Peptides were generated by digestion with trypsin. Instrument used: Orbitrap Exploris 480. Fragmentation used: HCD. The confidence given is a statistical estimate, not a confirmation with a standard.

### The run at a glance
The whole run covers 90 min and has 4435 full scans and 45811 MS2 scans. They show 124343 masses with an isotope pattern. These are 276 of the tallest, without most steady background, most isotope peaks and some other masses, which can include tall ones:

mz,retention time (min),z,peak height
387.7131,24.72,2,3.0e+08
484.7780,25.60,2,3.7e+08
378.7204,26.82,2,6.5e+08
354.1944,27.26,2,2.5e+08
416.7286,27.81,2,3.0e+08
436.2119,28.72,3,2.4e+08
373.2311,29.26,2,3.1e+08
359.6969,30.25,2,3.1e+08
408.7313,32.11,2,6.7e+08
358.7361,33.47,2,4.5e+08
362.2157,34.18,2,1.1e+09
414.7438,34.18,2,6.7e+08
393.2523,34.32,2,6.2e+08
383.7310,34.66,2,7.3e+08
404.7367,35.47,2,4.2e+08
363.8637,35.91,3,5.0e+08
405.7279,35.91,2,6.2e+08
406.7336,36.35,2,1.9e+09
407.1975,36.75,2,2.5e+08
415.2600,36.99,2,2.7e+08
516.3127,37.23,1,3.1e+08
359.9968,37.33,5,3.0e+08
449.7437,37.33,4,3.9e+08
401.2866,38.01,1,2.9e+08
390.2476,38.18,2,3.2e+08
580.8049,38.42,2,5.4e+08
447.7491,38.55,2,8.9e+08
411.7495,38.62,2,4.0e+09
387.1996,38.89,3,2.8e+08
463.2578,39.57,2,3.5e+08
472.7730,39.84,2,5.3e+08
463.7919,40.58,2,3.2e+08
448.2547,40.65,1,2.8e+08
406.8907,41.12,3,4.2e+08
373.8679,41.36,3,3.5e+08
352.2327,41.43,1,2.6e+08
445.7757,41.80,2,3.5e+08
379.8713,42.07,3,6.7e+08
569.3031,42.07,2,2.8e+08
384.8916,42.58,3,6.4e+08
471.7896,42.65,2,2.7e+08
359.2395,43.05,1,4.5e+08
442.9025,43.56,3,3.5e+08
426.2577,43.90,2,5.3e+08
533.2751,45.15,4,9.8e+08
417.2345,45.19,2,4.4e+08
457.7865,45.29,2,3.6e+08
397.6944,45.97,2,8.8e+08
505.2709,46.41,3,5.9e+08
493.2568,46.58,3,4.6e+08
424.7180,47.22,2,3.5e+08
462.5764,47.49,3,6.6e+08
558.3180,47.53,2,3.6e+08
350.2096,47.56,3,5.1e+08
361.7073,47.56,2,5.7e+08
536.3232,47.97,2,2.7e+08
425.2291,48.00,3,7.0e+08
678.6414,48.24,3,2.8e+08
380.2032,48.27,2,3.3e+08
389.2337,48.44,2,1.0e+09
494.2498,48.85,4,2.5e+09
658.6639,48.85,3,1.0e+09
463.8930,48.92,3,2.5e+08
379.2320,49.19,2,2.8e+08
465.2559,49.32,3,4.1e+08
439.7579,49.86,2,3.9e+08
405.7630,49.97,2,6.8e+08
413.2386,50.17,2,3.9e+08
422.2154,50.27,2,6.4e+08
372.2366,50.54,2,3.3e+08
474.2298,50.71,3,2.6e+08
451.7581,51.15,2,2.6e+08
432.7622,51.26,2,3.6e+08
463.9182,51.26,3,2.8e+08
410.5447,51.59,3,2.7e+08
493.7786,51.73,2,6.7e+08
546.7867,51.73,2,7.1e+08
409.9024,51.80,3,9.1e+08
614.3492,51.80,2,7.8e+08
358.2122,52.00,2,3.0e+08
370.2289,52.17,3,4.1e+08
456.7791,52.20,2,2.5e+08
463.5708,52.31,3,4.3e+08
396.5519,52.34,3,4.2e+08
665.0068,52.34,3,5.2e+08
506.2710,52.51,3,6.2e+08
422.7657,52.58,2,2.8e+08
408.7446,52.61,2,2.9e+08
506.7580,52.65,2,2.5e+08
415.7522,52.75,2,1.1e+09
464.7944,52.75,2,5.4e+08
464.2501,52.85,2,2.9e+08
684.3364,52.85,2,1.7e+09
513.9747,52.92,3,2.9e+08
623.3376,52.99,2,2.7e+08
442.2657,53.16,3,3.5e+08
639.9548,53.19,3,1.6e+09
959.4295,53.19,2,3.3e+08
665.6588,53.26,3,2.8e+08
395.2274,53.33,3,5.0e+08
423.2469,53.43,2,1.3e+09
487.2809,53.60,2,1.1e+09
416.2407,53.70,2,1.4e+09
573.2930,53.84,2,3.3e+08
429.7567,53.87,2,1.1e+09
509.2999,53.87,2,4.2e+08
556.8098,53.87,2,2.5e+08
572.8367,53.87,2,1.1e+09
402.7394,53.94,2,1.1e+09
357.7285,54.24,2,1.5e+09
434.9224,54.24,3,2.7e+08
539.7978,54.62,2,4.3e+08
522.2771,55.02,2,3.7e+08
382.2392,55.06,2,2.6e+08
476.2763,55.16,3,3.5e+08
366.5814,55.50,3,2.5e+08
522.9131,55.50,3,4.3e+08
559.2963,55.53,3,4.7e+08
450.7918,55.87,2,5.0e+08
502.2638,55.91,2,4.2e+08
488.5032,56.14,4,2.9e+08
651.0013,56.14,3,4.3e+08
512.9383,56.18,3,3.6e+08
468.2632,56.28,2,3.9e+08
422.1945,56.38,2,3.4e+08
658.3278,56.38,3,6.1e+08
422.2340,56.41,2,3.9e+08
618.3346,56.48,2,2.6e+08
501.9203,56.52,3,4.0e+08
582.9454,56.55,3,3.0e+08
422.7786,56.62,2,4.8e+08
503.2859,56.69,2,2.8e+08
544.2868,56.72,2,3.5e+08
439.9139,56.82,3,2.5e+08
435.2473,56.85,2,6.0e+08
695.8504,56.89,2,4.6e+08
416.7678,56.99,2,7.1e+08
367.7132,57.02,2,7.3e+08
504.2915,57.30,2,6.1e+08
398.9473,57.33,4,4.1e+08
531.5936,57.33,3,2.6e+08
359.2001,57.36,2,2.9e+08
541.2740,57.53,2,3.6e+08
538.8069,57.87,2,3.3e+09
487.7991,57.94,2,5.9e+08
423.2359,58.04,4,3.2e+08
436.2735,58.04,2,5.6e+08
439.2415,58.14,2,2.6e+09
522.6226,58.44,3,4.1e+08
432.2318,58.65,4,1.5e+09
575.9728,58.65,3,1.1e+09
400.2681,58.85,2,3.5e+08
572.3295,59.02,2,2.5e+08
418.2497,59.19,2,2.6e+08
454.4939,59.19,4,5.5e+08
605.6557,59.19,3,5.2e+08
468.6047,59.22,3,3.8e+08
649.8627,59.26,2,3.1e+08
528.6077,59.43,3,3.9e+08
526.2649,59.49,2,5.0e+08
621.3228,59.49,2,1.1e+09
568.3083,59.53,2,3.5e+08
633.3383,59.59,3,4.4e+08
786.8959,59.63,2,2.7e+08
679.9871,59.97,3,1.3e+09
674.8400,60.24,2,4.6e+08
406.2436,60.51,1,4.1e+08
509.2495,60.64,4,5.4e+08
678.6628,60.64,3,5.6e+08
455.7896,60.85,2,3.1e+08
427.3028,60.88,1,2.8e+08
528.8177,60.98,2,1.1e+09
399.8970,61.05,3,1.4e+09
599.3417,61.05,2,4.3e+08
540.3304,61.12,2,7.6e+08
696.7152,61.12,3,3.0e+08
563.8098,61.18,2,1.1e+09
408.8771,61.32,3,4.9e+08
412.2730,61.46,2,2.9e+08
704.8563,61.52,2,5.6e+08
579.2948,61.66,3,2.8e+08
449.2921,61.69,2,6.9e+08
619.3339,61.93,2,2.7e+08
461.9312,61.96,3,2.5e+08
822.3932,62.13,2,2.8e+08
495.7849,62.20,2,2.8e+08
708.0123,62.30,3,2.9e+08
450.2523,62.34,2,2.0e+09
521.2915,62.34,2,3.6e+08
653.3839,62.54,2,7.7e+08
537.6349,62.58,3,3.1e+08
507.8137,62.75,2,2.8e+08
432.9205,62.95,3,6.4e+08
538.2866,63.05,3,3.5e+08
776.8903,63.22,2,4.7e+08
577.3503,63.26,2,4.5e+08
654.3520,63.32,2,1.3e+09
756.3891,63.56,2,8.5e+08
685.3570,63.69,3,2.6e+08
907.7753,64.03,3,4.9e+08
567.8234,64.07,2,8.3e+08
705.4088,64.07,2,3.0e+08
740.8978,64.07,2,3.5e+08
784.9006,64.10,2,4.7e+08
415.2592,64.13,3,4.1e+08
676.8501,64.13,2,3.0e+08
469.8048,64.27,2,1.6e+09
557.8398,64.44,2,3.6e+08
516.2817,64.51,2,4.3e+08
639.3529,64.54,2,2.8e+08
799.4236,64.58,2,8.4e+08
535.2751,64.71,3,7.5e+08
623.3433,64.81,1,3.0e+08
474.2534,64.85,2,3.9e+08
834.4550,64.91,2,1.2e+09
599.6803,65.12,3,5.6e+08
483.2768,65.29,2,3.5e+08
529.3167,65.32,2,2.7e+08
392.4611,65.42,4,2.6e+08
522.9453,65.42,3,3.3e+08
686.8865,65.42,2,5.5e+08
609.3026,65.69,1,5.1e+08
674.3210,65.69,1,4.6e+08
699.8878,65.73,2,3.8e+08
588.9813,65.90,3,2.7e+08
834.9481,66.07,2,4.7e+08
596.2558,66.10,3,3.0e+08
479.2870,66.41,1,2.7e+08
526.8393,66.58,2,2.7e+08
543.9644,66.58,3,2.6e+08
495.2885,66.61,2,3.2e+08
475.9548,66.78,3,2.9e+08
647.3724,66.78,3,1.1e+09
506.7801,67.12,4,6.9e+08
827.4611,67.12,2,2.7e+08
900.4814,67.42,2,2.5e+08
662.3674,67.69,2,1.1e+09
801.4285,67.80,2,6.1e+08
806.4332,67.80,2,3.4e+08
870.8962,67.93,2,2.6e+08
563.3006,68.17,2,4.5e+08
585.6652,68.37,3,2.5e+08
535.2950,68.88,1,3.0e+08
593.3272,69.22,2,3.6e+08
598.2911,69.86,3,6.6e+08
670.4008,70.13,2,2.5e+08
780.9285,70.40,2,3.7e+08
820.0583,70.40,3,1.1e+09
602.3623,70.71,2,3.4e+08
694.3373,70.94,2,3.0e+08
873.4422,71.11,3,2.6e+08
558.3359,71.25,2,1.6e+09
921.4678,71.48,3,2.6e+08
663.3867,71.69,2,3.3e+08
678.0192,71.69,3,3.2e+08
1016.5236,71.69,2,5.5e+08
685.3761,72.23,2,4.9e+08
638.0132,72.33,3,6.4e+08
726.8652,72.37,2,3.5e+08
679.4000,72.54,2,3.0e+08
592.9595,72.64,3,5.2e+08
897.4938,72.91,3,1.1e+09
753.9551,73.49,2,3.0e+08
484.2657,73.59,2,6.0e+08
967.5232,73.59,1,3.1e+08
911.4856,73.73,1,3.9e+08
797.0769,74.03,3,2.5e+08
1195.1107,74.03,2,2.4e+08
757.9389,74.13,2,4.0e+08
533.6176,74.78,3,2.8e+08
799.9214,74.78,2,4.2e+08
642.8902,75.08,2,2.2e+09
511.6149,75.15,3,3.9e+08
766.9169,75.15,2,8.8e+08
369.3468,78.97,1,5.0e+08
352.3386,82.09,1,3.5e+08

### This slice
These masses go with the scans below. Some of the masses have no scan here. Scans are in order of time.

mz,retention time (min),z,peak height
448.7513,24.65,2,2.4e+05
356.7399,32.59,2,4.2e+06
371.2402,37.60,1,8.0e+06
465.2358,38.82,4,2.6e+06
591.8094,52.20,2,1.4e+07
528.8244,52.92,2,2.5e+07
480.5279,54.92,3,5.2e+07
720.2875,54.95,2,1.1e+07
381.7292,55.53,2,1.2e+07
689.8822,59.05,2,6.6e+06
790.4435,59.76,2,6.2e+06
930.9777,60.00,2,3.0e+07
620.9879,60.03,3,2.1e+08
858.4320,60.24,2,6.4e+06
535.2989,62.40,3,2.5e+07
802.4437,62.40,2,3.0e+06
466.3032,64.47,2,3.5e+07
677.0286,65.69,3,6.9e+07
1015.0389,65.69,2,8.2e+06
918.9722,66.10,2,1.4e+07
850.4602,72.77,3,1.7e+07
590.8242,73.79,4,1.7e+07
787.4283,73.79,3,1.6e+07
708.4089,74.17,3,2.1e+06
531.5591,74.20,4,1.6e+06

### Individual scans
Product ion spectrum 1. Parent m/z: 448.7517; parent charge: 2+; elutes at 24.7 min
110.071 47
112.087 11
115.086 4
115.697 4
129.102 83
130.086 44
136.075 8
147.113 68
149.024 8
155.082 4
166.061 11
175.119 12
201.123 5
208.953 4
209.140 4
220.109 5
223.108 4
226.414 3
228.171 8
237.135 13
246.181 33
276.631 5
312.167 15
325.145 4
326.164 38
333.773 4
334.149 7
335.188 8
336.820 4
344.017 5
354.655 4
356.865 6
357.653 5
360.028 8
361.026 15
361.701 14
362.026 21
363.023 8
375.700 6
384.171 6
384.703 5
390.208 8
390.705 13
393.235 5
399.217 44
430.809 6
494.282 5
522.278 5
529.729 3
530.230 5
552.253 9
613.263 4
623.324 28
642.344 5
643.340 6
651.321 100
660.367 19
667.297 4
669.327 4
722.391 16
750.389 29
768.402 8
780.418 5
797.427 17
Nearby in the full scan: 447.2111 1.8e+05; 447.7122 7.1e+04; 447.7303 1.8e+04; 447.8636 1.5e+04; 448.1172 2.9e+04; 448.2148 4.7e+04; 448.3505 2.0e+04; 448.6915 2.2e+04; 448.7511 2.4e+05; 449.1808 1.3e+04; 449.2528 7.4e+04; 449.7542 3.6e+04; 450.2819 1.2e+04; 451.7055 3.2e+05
Proposed peptide: VHREEVK - almost certain, 99%
Explained peaks:
y1	147.113
y2	246.181
y5	660.367
y6	797.427
y6^2+	399.217
b2	237.135
b3	393.235
b4	522.278
b5	651.321
b5^2+	326.164
b6	750.389
b6^2+	375.700
y1-18	129.102
y1-17	130.086
y2-18	228.171
y5-17	643.340
y6-18^2+	390.208
y6-17^2+	390.705
a2	209.140
a4	494.282
a5	623.324
a6	722.391
internal HREE	552.253
immonium H	110.071
immonium R-17	112.087

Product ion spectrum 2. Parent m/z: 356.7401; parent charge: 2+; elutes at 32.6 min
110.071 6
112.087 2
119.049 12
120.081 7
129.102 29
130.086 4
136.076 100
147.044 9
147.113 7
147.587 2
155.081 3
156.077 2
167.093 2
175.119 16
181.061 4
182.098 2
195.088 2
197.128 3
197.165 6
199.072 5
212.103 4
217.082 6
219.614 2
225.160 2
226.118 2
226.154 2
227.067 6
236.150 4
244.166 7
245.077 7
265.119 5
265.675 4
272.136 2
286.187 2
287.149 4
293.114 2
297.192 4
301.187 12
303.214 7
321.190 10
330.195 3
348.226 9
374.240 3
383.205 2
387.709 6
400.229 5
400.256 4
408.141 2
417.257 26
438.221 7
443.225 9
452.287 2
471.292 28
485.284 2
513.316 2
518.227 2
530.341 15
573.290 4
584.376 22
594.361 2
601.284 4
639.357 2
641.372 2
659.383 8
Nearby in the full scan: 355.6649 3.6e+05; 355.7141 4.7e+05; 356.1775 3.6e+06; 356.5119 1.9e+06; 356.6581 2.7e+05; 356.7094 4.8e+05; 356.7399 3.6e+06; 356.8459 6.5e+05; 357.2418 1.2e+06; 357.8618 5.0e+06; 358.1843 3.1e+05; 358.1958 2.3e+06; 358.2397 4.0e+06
Proposed peptide: KIAVGPK - almost certain, 99%
Explained peaks:
y1	147.113
y2	244.166
y3	301.187
y4	400.256
y5	471.292
y5^2+	236.150
y6	584.376
y1-18	129.102
y1-17	130.086
b2-17	225.160
b5-17	452.287
b5-18^2+	226.154
prec-17^2+	348.226
Likely also present: YEDEINKR [z=3] - y1 175.119, b2 293.114, y2 303.214, b3 408.141, y3 417.257, y4 530.341, y5 659.383

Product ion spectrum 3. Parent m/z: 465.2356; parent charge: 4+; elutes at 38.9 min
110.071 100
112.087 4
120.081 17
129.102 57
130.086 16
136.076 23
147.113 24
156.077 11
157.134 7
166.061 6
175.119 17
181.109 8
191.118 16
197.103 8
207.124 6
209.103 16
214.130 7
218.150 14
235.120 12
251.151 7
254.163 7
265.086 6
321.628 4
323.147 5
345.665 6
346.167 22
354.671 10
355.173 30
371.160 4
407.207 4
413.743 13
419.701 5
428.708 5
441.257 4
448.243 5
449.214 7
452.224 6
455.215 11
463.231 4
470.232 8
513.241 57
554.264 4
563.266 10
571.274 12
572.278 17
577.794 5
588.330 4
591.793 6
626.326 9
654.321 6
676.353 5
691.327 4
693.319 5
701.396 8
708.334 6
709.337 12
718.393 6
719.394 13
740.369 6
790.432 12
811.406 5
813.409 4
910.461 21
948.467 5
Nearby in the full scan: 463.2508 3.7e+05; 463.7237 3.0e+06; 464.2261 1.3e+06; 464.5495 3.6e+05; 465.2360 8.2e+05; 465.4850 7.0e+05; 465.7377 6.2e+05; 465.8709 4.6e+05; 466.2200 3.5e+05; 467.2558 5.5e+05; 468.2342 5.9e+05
Proposed peptide: GRPSDLNAHPHLDTEAK - almost certain, 99%
Explained peaks:
y1	147.113
y2	218.150
y4	448.243
y5	563.266
y6	676.353
y7	813.409
y7^2+	407.207
y8	910.461
b2	214.130
b5	513.241
b6	626.326
b7	740.369
b8	811.406
b9	948.467
b11^2+	591.793
b16^3+	571.274
y1-18	129.102
y1-17	130.086
b2-17	197.103
internal AH-28	181.109
internal HP-28	207.124
internal AH	209.103
internal HP	235.120
internal HL	251.151
internal RP	254.163
internal NAH	323.147
internal PHLD	463.231
internal PHLDTE	693.319
immonium H	110.071
immonium R-17	112.087

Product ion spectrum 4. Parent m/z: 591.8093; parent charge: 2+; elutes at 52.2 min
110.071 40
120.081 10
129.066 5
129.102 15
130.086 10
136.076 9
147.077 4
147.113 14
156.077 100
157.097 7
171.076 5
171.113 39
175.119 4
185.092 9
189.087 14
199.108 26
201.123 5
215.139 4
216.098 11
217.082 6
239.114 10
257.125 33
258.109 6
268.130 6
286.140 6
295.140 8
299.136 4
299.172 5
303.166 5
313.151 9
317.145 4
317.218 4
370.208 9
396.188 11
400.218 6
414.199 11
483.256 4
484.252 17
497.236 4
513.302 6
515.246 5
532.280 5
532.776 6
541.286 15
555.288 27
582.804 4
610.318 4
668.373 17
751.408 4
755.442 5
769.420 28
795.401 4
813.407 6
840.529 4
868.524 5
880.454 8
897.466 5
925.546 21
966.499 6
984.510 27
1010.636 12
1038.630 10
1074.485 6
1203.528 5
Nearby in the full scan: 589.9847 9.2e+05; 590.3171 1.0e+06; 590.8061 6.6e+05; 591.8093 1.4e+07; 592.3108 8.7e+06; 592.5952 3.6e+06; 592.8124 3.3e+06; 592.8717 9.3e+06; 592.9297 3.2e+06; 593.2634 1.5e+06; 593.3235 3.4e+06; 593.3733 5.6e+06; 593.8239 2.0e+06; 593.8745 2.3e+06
Proposed peptide: TPSQTLANLTH - almost certain, 99%
Explained peaks:
y1	156.077
y2	257.125
y3	370.208
y4	484.252
y5	555.288
y6	668.373
y7	769.420
y9	984.510
y10^2+	541.286
b2	199.108
b3	286.140
b4	414.199
b5	515.246
b8	813.407
y2-18	239.114
y7-18	751.408
y8-17	880.454
y9-18	966.499
y10-18^2+	532.280
y10-17^2+	532.776
b3-18	268.130
b4-18	396.188
b5-18	497.236
b6-18	610.318
b8-18	795.401
a2	171.113
prec-18^2+	582.804
internal PS-28	157.097
internal PS	185.092
internal TL	215.139
internal SQ	216.098
internal PSQ-18	295.140
internal SQT-18	299.136
internal LAN	299.172
internal PSQ	313.151
internal SQT	317.145
internal TLAN	400.218
immonium H	110.071

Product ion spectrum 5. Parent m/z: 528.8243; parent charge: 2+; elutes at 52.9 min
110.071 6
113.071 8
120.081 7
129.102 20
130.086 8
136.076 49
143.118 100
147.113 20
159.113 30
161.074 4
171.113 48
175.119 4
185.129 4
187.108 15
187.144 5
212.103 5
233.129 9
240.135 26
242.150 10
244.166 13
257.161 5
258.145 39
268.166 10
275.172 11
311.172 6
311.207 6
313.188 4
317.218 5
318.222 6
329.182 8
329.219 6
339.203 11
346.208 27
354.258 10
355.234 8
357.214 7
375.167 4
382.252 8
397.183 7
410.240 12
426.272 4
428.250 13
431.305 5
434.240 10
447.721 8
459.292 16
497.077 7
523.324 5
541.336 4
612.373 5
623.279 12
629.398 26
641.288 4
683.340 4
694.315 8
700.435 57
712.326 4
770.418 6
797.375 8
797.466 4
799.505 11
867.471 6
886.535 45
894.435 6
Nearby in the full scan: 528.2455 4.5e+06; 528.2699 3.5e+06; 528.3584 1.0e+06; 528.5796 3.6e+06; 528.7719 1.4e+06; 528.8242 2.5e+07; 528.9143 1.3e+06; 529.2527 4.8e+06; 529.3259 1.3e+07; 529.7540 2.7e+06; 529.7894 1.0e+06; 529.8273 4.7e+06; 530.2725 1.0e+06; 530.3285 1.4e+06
Proposed peptide: AVSVAVAIAQK - almost certain, 99%
Explained peaks:
y1	147.113
y2	275.172
y3	346.208
y4	459.292
y6	629.398
y7	700.435
y8	799.505
y9	886.535
b2	171.113
b3	258.145
b4	357.214
b5	428.250
y1-18	129.102
y1-17	130.086
y2-18	257.161
y3-17	329.182
y6-17	612.373
b3-18	240.135
b4-18	339.203
b5-18	410.240
a2	143.118
a4	329.219
internal VS-28	159.113
internal AI	185.129
internal VS	187.108
internal AVA	242.150
internal IAQ	313.188
internal AVAI	355.234

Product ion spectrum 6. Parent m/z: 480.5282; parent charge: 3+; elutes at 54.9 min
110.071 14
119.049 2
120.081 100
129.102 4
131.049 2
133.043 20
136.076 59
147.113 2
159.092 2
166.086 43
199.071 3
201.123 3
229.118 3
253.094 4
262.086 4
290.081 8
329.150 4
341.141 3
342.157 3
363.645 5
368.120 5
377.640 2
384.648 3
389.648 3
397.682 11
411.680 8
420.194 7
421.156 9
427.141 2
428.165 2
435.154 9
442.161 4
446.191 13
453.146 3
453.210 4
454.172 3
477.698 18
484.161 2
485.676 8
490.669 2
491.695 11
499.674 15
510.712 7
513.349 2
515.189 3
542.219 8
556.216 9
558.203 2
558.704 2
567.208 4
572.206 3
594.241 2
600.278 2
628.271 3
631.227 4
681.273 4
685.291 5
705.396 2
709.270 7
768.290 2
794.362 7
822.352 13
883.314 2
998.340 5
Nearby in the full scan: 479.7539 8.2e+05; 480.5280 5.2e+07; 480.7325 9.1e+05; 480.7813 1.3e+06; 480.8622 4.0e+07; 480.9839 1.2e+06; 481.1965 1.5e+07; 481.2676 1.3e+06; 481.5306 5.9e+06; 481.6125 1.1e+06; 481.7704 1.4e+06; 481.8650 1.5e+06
Proposed peptide: IDDHFGHC[+57.0215]EYF - almost certain, 99%
Explained peaks:
y1	166.086
y2	329.150
b2	229.118
b5	628.271
b6	685.291
b7	822.352
b7^2+	411.680
b8^2+	491.695
b9^2+	556.216
a2	201.123
a5	600.278
a7	794.362
internal DH	253.094
internal C[+57.0215]E-28	262.086
internal C[+57.0215]E	290.081
internal HFG	342.157
internal DDH	368.120
internal HC[+57.0215]E	427.141
internal C[+57.0215]EY	453.146
internal GHC[+57.0215]E	484.161
internal DDHF	515.189
immonium H	110.071
immonium F	120.081
immonium C(cam)	133.043
immonium Y	136.076

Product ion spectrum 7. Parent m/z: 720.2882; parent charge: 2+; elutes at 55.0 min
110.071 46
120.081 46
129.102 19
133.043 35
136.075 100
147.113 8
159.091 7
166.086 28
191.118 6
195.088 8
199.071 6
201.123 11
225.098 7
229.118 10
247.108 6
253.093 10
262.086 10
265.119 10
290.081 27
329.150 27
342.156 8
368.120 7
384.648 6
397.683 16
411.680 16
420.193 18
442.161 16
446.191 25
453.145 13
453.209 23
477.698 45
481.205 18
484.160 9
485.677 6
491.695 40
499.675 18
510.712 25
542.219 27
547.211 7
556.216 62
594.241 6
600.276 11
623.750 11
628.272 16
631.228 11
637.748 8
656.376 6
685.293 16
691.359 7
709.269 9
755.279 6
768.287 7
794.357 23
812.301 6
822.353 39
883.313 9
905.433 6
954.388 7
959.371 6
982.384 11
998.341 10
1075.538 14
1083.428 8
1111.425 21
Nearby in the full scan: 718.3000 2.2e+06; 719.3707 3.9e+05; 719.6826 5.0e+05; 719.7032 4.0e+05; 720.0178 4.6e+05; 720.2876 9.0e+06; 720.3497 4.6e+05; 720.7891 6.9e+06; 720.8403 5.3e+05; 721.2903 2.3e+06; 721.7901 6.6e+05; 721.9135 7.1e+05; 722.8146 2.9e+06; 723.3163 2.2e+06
The same neutral mass as scan 6, at another charge and at about the same time. The peaks in common include that scan's b5, b6, b7, b7^2+, b8^2+, b9^2+, y1 and y2.
Proposed peptide: IDDHFGHC[+57.0215]EYF - almost certain, 99%
Explained peaks:
y1	166.086
y2	329.150
y5	755.279
y6	812.301
y7	959.371
b2	229.118
b4	481.205
b5	628.272
b6	685.293
b7	822.353
b7^2+	411.680
b8	982.384
b8^2+	491.695
b9	1111.425
b9^2+	556.216
b10^2+	637.748
b9-18^2+	547.211
a2	201.123
a4	453.209
a5	600.276
a7	794.357
a8	954.388
a9	1083.428
internal GH	195.088
internal DH-28	225.098
internal DH	253.093
internal C[+57.0215]E-28	262.086
internal C[+57.0215]E	290.081
internal HFG	342.156
internal DDH	368.120
internal C[+57.0215]EY	453.145
internal GHC[+57.0215]E	484.160
immonium H	110.071
immonium F	120.081
immonium C(cam)	133.043
immonium Y	136.075

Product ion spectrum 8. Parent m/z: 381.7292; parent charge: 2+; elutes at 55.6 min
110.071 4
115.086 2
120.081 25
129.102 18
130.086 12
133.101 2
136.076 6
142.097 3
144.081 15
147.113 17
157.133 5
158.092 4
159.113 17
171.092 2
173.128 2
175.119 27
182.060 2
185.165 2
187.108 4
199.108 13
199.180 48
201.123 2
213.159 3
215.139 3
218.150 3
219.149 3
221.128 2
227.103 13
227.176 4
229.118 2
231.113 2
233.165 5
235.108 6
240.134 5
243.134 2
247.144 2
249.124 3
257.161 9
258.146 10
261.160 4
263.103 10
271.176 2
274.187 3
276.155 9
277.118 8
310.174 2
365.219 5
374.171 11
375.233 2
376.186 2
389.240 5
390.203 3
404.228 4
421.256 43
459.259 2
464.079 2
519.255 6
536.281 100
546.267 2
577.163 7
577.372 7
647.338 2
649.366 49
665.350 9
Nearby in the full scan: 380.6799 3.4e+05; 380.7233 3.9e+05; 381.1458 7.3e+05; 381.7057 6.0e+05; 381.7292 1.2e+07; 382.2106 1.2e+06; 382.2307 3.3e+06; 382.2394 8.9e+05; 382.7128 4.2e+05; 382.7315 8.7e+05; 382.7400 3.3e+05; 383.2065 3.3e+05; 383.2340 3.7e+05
Proposed peptide: unassigned

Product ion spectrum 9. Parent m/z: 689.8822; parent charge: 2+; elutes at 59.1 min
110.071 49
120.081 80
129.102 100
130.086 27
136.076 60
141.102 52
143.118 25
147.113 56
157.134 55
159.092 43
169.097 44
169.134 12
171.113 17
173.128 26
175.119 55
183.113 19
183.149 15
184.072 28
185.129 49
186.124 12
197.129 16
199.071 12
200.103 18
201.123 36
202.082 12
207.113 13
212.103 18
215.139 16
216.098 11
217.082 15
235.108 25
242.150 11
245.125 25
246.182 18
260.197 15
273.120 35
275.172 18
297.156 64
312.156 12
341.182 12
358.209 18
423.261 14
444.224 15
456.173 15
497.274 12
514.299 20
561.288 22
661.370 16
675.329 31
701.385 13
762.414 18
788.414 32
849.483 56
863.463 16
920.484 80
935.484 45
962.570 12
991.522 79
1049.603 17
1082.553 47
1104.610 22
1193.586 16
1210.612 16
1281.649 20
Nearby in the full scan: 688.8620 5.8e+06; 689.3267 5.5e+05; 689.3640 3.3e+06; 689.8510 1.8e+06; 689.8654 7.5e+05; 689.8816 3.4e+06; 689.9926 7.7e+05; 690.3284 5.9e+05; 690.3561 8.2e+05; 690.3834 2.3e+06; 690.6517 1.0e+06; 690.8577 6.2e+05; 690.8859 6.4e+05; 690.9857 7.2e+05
Proposed peptide: LSESLGGAQIYLK - almost certain, 99%
Explained peaks:
y1	147.113
y2	260.197
y3	423.261
y8	849.483
y9	962.570
y10	1049.603
b2	201.123
y1-18	129.102
y1-17	130.086
b2-18	183.113
b3-18	312.156
a2	173.128
immonium Y	136.076

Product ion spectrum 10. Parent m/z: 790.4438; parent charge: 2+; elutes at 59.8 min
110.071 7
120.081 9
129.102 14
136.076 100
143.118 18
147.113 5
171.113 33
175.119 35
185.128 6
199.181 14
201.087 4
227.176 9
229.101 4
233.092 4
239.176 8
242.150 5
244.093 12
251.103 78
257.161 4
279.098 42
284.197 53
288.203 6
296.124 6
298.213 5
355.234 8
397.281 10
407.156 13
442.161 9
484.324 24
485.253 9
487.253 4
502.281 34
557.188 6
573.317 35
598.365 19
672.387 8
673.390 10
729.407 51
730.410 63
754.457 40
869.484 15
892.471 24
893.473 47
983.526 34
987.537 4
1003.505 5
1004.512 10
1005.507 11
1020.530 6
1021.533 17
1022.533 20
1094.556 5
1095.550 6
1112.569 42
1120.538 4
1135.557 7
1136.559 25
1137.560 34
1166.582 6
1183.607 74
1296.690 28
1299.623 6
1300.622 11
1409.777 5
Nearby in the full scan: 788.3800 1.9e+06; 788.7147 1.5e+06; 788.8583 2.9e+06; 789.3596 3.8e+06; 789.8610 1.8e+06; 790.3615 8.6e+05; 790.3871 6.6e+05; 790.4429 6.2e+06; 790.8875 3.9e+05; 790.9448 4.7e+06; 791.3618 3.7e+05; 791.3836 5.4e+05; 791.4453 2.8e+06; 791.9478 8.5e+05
Proposed peptide: AVIIAENDGVNPVLR - almost certain, 99%
Explained peaks:
y1	175.119
y2	288.203
y4	484.324
y5	598.365
y7	754.457
y8	869.484
y9	983.526
y10	1112.569
y11	1183.607
y12	1296.690
y13	1409.777
b2	171.113
b3	284.197
b4	397.281
y10-18	1094.556
y10-17	1095.550
y11-17	1166.582
a2	143.118
internal IIA	298.213

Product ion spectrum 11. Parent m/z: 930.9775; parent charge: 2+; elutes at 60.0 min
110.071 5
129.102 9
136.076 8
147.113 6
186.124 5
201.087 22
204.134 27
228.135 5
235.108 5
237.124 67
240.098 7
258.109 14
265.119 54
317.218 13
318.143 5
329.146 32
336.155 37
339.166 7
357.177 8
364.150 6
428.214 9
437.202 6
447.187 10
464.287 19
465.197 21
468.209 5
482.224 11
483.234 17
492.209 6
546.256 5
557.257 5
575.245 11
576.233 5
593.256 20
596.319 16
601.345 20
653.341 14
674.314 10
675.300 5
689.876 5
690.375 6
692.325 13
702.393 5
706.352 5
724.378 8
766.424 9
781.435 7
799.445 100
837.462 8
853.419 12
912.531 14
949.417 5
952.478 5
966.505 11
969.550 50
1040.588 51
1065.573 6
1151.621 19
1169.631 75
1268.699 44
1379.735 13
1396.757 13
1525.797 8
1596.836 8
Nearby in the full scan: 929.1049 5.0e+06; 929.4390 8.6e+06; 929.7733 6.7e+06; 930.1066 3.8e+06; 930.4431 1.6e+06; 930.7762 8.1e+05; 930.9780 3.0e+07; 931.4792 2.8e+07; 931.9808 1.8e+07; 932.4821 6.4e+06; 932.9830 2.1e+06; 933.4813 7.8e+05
Proposed peptide: TYAEQVEAGLPTHFIGK - almost certain, 99%
Explained peaks:
y1	147.113
y2	204.134
y3	317.218
y4	464.287
y5	601.345
y6	702.393
y7	799.445
y8	912.531
y9	969.550
y10	1040.588
y11	1169.631
y12	1268.699
y13	1396.757
y14	1525.797
y15	1596.836
b2	265.119
b3	336.155
b4	465.197
b5	593.256
b6	692.325
b9	949.417
y1-18	129.102
y2-18	186.124
y7-18	781.435
y11-18	1151.621
y13-17	1379.735
y13-18^2+	689.876
y13-17^2+	690.375
b3-18	318.143
b4-18	447.187
b5-18	575.245
b5-17	576.233
b6-18	674.314
b6-17	675.300
a2	237.124
a4	437.202
internal AE	201.087
internal QV	228.135
internal YA	235.108
internal EQ-18	240.098
internal EQ	258.109
internal AEQ	329.146
internal EQV-18	339.166
internal EQV	357.177
internal YAE	364.150
internal AEQV	428.214
internal PTHF	483.234
internal YAEQ	492.209
internal PTHFI	596.319
internal PTHFIG	653.341
immonium H	110.071
immonium Y	136.076

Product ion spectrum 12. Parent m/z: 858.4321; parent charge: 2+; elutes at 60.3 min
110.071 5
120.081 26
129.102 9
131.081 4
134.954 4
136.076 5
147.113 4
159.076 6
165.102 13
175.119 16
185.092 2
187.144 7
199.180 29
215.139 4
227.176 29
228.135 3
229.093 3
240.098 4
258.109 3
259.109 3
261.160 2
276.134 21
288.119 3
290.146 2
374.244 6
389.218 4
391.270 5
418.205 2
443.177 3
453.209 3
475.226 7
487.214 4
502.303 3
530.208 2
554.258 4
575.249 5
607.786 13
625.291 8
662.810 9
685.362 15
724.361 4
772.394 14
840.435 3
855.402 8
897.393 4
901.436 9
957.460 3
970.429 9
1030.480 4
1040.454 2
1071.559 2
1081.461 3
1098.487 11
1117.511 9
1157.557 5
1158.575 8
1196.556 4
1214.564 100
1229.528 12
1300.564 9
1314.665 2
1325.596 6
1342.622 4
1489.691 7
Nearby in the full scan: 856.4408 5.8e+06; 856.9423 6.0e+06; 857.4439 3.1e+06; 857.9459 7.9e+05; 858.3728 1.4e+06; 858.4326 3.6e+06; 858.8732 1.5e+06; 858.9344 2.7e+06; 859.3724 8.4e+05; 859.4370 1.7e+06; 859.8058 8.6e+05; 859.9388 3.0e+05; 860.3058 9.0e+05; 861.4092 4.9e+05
Proposed peptide: LIFQPSEESPIGGADR - almost certain, 99%
Explained peaks:
y1	175.119
y2	290.146
y4	418.205
y5	475.226
y7	685.362
y8	772.394
y9	901.436
y10	1030.480
y11	1117.511
y12	1214.564
y12^2+	607.786
y13	1342.622
y14	1489.691
b2	227.176
b3	374.244
b4	502.303
y12-18	1196.556
y13-17	1325.596
y13-18^2+	662.810
a2	199.180
internal PS	185.092
internal IGG	228.135
internal IF	261.160
internal FQ	276.134
internal IFQ	389.218
internal PSEE	443.177
internal PSEES	530.208
immonium F	120.081

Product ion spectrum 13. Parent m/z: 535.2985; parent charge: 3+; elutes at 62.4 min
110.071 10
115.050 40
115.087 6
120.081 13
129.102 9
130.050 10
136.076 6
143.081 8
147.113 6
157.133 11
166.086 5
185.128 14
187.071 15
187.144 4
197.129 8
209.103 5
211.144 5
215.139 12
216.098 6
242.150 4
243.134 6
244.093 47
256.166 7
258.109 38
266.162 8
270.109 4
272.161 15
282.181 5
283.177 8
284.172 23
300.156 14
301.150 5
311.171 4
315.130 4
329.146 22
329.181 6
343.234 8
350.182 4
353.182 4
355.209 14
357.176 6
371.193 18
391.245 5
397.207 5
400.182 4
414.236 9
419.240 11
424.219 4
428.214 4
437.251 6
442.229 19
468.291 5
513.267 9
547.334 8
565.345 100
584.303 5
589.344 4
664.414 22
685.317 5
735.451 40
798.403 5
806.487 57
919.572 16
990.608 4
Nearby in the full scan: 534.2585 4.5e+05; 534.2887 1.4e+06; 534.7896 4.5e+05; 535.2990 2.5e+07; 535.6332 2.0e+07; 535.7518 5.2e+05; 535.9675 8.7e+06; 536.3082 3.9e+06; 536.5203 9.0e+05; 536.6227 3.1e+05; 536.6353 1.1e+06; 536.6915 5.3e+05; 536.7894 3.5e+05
Proposed peptide: GGELAADALAAVPLAHK - almost certain, 99%
Explained peaks:
y1	147.113
y2	284.172
y3	355.209
y4	468.291
y5	565.345
y5^2+	283.177
y6	664.414
y7	735.451
y8	806.487
y9	919.572
y10	990.608
b2	115.050
b3	244.093
b4	357.176
b5	428.214
b8	685.317
b9	798.403
y1-18	129.102
y2-18	266.162
a3	216.098
a4	329.181
internal AA-28	115.087
internal AA	143.081
internal LA-28	157.133
internal LA	185.128
internal GE	187.071
internal VP	197.129
internal AH	209.103
internal PL	211.144
internal EL-28	215.139
internal AAV	242.150
internal EL	243.134
internal LAA	256.166
internal AAD	258.109
internal PLA	282.181
internal GEL	300.156
internal AADA	329.146
internal GELA	371.193
internal PLAH	419.240
immonium H	110.071

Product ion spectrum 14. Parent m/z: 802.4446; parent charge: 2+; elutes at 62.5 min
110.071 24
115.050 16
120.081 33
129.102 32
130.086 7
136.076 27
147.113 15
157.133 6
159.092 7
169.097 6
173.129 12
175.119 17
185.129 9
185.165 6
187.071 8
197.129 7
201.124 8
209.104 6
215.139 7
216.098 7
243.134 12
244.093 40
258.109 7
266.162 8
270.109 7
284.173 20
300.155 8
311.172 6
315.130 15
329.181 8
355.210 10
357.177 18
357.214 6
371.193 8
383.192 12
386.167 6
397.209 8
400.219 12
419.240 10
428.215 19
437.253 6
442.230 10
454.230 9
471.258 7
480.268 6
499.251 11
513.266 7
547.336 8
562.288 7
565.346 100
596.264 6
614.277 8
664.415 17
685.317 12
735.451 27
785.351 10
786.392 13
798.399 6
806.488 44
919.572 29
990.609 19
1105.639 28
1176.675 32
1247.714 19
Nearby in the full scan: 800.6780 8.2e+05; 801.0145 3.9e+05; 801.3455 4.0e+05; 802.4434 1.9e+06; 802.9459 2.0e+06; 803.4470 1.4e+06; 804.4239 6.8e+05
Same neutral mass as scan 13, at another charge and at about the same time. Shared peaks include that scan's y2, y3, y5, y6, y7, y8, y9 and y10.
Proposed peptide: GGELAADALAAVPLAHK - almost certain, 99%
Explained peaks:
y1	147.113
y2	284.173
y3	355.210
y5	565.346
y6	664.415
y7	735.451
y8	806.488
y9	919.572
y10	990.609
y11	1105.639
y12	1176.675
y13	1247.714
b2	115.050
b3	244.093
b4	357.177
b5	428.215
b6	499.251
b7	614.277
b8	685.317
b9	798.399
y1-18	129.102
y1-17	130.086
y2-18	266.162
b7-18	596.264
a3	216.098
a4	329.181
a5	400.219
a6	471.258
internal LA-28	157.133
internal LA	185.129
internal GE	187.071
internal VP	197.129
internal AH	209.104
internal EL-28	215.139
internal EL	243.134
internal AAD	258.109
internal GEL	300.155
internal GELA	371.193
internal PLAH	419.240
immonium H	110.071

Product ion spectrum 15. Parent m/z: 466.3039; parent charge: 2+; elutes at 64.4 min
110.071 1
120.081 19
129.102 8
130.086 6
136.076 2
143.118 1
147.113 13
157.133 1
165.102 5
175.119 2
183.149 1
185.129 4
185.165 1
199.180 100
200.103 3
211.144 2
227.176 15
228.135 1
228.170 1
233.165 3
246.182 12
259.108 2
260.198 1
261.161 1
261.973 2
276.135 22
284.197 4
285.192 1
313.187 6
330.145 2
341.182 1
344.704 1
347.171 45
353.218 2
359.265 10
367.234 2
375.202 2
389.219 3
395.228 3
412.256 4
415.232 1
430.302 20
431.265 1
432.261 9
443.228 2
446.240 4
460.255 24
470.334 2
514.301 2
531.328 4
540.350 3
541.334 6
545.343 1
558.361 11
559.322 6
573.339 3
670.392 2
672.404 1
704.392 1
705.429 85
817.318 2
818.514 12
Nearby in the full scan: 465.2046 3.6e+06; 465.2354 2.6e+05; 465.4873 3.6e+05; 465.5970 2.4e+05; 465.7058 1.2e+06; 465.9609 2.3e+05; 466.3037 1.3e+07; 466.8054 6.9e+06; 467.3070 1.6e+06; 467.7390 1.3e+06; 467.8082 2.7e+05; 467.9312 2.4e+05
Proposed peptide: LIFQALVK - almost certain, 99%
Explained peaks:
y1	147.113
y2	246.182
y3	359.265
y4	430.302
y5	558.361
y6	705.429
y6^2+	353.218
y7	818.514
b2	227.176
b5	573.339
y1-18	129.102
y1-17	130.086
y2-18	228.170
y5-17	541.334
y6-17^2+	344.704
a2	199.180
a5	545.343
internal AL-28	157.133
internal AL	185.129
internal QA	200.103
internal IF-28	233.165
internal IF	261.161
internal FQ	276.135
internal ALV	284.197
internal QAL	313.187
internal FQA	347.171
internal IFQ	389.219
internal QALV	412.256
internal IFQA	460.255
immonium F	120.081

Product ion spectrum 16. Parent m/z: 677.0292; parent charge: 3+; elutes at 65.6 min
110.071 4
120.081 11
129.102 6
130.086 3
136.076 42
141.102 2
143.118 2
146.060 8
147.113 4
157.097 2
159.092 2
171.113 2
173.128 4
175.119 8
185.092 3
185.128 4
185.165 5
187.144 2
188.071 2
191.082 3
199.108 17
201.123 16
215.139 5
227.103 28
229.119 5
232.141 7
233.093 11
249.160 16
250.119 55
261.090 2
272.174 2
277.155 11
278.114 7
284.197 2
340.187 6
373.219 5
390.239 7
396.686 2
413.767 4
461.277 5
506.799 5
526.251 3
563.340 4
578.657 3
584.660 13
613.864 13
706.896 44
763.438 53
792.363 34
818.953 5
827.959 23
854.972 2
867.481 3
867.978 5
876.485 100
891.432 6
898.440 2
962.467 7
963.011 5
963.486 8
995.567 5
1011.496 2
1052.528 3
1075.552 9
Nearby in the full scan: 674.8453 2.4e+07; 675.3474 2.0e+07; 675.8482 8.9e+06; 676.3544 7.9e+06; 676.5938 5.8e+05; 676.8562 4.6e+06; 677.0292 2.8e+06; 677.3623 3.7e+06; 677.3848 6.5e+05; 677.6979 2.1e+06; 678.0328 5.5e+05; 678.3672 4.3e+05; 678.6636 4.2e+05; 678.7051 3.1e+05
Proposed peptide: NYPELGETLGEALIRPTR - almost certain, 99%
Explained peaks:
y1	175.119
y3	373.219
y7^2+	413.767
y9^2+	506.799
y10^2+	563.340
y11^2+	613.864
y13^2+	706.896
y14^2+	763.438
y15^2+	827.959
y16^2+	876.485
y16^3+	584.660
b2	278.114
y9-17	995.567
y15-18^2+	818.953
y16-18^2+	867.481
y16-17^2+	867.978
b2-17	261.090
a2	250.119
internal LG-28	143.118
internal LG	171.113
internal AL	185.128
internal TL-28	187.144
internal PT	199.108
internal TL	215.139
internal PE	227.103
internal PEL	340.187
internal PELGE	526.251
immonium Y	136.076

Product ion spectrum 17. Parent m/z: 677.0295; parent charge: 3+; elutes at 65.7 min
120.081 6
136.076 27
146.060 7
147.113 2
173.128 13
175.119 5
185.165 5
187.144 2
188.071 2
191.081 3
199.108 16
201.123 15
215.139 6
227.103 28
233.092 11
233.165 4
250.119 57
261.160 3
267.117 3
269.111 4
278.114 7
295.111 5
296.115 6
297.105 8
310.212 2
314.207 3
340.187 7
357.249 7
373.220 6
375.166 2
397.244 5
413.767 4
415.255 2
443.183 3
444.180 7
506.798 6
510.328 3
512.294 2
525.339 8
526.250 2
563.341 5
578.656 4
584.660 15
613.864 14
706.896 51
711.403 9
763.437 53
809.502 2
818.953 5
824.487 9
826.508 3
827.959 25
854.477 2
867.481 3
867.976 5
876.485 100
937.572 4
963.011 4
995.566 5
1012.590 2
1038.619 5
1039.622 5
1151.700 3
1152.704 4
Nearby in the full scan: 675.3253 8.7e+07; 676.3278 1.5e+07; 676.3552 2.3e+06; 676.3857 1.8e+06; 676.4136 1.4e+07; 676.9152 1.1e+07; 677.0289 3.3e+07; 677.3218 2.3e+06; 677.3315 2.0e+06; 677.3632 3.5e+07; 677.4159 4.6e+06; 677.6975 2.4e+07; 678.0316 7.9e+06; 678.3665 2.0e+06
The same precursor as scan 16 and at about the same time. Shared peaks include that scan's y9^2+, y10^2+, y11^2+, y13^2+, y14^2+, y15^2+, y16^2+ and y16^3+.
Proposed peptide: NYPELGETLGEALIRPTR - almost certain, 99%
Explained peaks:
y1	175.119
y3	373.220
y7^2+	413.767
y9	1012.590
y9^2+	506.798
y10^2+	563.341
y11^2+	613.864
y13^2+	706.896
y14^2+	763.437
y15^2+	827.959
y16^2+	876.485
y16^3+	584.660
b2	278.114
b3	375.166
y4-17	512.294
y7-17	809.502
y9-17	995.566
y15-18^2+	818.953
y16-18^2+	867.481
y16-17^2+	867.976
a2	250.119
internal TL-28	187.144
internal PT	199.108
internal TL	215.139
internal PE	227.103
internal PEL	340.187
internal PELGE	526.250
immonium Y	136.076
Likely also present: TVLTIIGEPAPLK [z=2] - y1 147.113, b2 201.123, b3 314.207, y3 357.249, b4 415.255, y5 525.339, y7 711.403, y8 824.487, y9 937.572, y10 1038.619, y11 1151.700

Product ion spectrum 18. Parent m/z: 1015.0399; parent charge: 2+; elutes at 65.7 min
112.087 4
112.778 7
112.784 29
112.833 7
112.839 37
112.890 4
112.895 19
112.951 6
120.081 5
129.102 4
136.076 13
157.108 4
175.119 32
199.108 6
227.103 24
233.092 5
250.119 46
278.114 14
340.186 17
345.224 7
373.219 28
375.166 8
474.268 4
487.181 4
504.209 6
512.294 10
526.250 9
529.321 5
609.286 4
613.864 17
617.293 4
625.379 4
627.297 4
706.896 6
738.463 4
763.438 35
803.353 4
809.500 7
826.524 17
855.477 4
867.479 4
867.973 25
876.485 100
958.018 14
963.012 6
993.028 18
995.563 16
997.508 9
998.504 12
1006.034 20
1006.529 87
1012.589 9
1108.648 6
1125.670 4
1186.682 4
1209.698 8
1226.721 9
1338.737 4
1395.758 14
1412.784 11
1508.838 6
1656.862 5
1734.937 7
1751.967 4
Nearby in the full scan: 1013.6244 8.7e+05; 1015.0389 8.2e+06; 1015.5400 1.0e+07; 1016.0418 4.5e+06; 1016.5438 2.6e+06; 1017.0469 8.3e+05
Same neutral mass as scan 16, at another charge and at about the same time. Shared peaks include that scan's b2, y1, y3, y11^2+, y13^2+, y14^2+ and y16^2+.
Proposed peptide: NYPELGETLGEALIRPTR - almost certain, 99%
Explained peaks:
y1	175.119
y3	373.219
y4	529.321
y7	826.524
y9	1012.589
y10	1125.670
y11	1226.721
y11^2+	613.864
y13	1412.784
y13^2+	706.896
y14^2+	763.438
y16	1751.967
y16^2+	876.485
y17^2+	958.018
b2	278.114
b3	375.166
b4	504.209
b5	617.293
b7	803.353
b15	1656.862
y1-18	157.108
y4-17	512.294
y5-17	625.379
y6-17	738.463
y7-17	809.500
y9-17	995.563
y10-17	1108.648
y11-17	1209.698
y12-17	1338.737
y13-17	1395.758
y14-17	1508.838
y16-17	1734.937
y16-18^2+	867.479
y16-17^2+	867.973
b4-17	487.181
a2	250.119
prec-18^2+	1006.034
prec-17^2+	1006.529
internal PT	199.108
internal PE	227.103
internal PEL	340.186
internal PELGE	526.250
internal PELGET	627.297
immonium R-17	112.087
immonium Y	136.076

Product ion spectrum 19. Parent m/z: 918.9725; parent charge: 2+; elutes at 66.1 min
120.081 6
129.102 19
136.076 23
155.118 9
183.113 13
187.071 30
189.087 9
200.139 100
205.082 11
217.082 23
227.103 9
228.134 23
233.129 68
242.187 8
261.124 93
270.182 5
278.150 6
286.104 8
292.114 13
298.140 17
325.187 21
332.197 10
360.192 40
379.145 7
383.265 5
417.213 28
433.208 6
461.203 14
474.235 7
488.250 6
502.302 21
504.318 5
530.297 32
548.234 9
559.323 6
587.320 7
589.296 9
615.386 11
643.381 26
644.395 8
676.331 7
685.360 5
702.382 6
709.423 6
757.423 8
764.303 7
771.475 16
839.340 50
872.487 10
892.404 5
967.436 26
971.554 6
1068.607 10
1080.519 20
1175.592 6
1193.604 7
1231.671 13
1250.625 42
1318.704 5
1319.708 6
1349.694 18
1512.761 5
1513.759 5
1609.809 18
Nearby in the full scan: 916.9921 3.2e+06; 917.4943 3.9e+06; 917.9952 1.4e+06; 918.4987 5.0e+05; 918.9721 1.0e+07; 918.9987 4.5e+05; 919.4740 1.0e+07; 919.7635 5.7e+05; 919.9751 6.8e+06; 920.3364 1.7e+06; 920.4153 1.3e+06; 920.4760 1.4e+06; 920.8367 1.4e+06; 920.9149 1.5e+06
Proposed peptide: NLPYVGILKPEAYSSEG - almost certain, 99%
Explained peaks:
y2	205.082
y3	292.114
y4	379.145
y8	839.340
y9	967.436
y10	1080.519
y11	1193.604
y12	1250.625
y13	1349.694
y14	1512.761
y15	1609.809
b2	228.134
b3	325.187
b4	488.250
b5	587.320
b7	757.423
y2-18	187.071
y11-18	1175.592
a2	200.139
a5	559.323
internal SE-28	189.087
internal SE	217.082
internal PE	227.103
internal PY-28	233.129
internal LK	242.187
internal PY	261.124
internal VGI	270.182
internal PEA	298.140
internal PYV	360.192
internal VGIL	383.265
internal PYVG	417.213
internal PEAY	461.203
internal PYVGI	530.297
internal PEAYS	548.234
internal PYVGIL	643.381
immonium Y	136.076
y14 isotope	1513.759

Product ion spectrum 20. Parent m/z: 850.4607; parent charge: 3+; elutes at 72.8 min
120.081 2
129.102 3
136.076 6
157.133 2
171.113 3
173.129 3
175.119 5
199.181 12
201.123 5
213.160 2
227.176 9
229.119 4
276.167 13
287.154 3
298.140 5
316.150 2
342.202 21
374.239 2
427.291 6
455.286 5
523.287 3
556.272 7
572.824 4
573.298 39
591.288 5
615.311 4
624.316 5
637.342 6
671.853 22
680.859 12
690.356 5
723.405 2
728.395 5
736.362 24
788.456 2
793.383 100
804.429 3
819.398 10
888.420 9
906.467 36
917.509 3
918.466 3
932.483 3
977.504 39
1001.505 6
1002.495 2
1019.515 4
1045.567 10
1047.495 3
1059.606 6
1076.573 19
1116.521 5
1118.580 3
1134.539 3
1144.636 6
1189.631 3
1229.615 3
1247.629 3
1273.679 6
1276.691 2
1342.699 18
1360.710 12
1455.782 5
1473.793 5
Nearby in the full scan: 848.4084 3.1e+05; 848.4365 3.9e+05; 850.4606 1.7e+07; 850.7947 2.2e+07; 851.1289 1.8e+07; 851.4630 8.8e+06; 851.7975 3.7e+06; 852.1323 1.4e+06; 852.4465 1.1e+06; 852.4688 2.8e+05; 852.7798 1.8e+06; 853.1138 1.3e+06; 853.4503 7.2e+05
Proposed peptide: LLDIPDHLQVESIVALGYPAETR - almost certain, 99%
Explained peaks:
y1	175.119
y2	276.167
y5	573.298
y5^2+	287.154
y6	736.362
y7	793.383
y8	906.467
y9	977.504
y10	1076.573
y12	1276.691
b2	227.176
b3	342.202
b4	455.286
b7	804.429
b8	917.509
b9	1045.567
b9^2+	523.287
b10	1144.636
b10^2+	572.824
b11	1273.679
b11^2+	637.342
b12	1360.710
b12^2+	680.859
b13	1473.793
y5-17	556.272
b12-18	1342.699
b12-18^2+	671.853
b13-18	1455.782
b13-18^2+	728.395
a2	199.181
a4	427.291
internal VA	171.113
internal SI-28	173.129
internal SI	201.123
internal IV	213.160
internal LD	229.119
internal PAE	298.140
internal VES	316.150
internal PDHLQ	591.288
internal PDHLQV	690.356
immonium Y	136.076

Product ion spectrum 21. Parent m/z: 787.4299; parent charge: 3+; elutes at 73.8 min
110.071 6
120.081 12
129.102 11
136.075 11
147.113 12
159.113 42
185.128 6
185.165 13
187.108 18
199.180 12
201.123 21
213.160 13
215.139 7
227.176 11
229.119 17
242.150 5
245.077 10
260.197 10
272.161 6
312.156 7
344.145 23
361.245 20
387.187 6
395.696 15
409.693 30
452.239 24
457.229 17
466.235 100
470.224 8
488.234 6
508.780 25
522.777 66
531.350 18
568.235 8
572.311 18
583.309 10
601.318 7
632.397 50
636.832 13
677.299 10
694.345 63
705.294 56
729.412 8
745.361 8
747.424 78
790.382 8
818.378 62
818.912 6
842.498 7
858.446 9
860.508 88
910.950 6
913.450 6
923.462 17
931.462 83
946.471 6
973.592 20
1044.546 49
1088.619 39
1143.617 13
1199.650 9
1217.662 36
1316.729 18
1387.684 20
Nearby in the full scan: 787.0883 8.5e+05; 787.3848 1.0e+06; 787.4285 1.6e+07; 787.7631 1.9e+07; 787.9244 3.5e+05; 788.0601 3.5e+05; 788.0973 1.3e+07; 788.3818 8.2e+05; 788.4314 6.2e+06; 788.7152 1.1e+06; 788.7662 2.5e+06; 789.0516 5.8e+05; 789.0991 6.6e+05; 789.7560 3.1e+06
Proposed peptide: SVEDHHILIVEDIIDTGLTLK - almost certain, 99%
Explained peaks:
y1	147.113
y2	260.197
y3	361.245
y5	531.350
y6	632.397
y7	747.424
y8	860.508
y9	973.592
y10	1088.619
y11	1217.662
y12	1316.729
b2	187.108
b5	568.235
b6	705.294
b7	818.378
b7^2+	409.693
b8	931.462
b8^2+	466.235
b9	1044.546
b9^2+	522.777
b10	1143.617
b10^2+	572.311
b11^2+	636.832
b12	1387.684
b12^2+	694.345
y1-18	129.102
y7-18	729.412
y8-18	842.498
y11-18	1199.650
b6-18^2+	344.145
b8-18	913.450
b8-18^2+	457.229
a2	159.113
a6	677.299
a7	790.382
internal IV-28	185.165
internal IL-28	199.180
internal VE-28	201.123
internal IV	213.160
internal LT	215.139
internal IL	227.176
internal VE	229.119
internal ED	245.077
internal TGL	272.161
internal IDTG	387.187
immonium H	110.071

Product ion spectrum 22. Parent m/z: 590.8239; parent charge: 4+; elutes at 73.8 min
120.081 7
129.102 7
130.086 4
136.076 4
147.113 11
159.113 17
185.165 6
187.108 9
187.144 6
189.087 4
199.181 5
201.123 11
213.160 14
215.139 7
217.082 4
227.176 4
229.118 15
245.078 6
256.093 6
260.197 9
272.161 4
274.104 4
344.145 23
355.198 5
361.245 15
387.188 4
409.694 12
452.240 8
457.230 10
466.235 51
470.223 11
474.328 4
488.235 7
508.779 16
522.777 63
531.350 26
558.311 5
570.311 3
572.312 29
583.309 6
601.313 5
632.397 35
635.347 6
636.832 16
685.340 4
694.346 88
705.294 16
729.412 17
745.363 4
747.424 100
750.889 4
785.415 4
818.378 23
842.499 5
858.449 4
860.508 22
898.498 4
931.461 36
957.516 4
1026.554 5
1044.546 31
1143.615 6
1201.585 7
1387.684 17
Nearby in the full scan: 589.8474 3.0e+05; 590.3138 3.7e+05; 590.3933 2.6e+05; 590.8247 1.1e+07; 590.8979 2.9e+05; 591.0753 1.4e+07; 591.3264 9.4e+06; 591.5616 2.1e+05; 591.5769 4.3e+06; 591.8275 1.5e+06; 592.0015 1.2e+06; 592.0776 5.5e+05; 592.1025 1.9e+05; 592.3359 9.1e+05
The same neutral mass as scan 21, in a different charge state and at about the same time. The peaks in common include scan 21's b12^2+, y1, y2, y3, y5, y6, y7 and y8.
Proposed peptide: SVEDHHILIVEDIIDTGLTLK - almost certain, 99%
Explained peaks:
y1	147.113
y2	260.197
y3	361.245
y4	474.328
y5	531.350
y6	632.397
y7	747.424
y8	860.508
b2	187.108
b6	705.294
b7	818.378
b7^2+	409.694
b8	931.461
b8^2+	466.235
b9	1044.546
b9^2+	522.777
b10	1143.615
b10^2+	572.312
b11^2+	636.832
b12	1387.684
b12^2+	694.346
b13^2+	750.889
y1-18	129.102
y1-17	130.086
y7-18	729.412
y8-18	842.499
b6-18^2+	344.145
b8-18^2+	457.230
b12-18^2+	685.340
a2	159.113
internal IV-28	185.165
internal LT-28	187.144
internal DT-28	189.087
internal IL-28	199.181
internal VE-28	201.123
internal IV	213.160
internal LT	215.139
internal DT	217.082
internal IL	227.176
internal VE	229.118
internal ED	245.078
internal DTG-18	256.093
internal TGL	272.161
internal DTG	274.104
internal IDTG	387.188

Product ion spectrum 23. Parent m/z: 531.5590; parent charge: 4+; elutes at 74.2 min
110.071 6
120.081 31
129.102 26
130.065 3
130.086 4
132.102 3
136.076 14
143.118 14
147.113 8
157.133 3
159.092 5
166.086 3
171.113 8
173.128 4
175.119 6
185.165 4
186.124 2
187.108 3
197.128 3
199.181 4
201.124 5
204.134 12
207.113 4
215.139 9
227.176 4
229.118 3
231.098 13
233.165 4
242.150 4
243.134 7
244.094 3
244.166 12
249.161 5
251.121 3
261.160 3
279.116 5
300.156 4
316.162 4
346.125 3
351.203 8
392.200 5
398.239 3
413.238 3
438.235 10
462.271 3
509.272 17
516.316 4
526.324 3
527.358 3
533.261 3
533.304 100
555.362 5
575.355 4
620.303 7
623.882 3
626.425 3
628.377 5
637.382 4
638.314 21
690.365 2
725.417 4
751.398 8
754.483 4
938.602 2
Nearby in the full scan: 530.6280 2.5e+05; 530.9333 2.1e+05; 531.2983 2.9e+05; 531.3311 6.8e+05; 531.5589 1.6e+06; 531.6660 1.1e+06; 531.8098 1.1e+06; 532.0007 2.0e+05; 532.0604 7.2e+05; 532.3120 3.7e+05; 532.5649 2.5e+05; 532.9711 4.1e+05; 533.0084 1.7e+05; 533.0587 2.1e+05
Proposed peptide: KFSVLKDQILTVLEASFGK - almost certain, 99%
Explained peaks:
y1	147.113
y2	204.134
y3	351.203
y4	438.235
y5	509.272
y6	638.314
y7	751.398
b4	462.271
b5	575.355
b11^2+	637.382
y1-18	129.102
y1-17	130.086
y2-18	186.124
y2-17	187.108
y6-18	620.303
b11-18^2+	628.377
internal VLEA	413.238
immonium F	120.081

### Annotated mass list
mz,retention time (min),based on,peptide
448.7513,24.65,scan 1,VHREEVK
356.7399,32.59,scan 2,KIAVGPK
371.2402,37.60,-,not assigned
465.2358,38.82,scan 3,GRPSDLNAHPHLDTEAK
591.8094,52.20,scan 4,TPSQTLANLTH
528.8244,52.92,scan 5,AVSVAVAIAQK
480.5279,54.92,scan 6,IDDHFGHC[+57.0215]EYF
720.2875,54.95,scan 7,IDDHFGHC[+57.0215]EYF
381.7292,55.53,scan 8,not assigned
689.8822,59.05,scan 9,LSESLGGAQIYLK
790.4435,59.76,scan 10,AVIIAENDGVNPVLR
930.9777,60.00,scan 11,TYAEQVEAGLPTHFIGK
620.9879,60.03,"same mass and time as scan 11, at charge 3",TYAEQVEAGLPTHFIGK
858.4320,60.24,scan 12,LIFQPSEESPIGGADR
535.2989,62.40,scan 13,GGELAADALAAVPLAHK
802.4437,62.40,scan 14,GGELAADALAAVPLAHK
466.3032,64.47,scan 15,LIFQALVK
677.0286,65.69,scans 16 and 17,NYPELGETLGEALIRPTR
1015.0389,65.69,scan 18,NYPELGETLGEALIRPTR
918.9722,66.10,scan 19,NLPYVGILKPEAYSSEG
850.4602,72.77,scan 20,LLDIPDHLQVESIVALGYPAETR
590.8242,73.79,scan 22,SVEDHHILIVEDIIDTGLTLK
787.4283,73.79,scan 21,SVEDHHILIVEDIIDTGLTLK
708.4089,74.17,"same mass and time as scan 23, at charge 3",KFSVLKDQILTVLEASFGK
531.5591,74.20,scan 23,KFSVLKDQILTVLEASFGK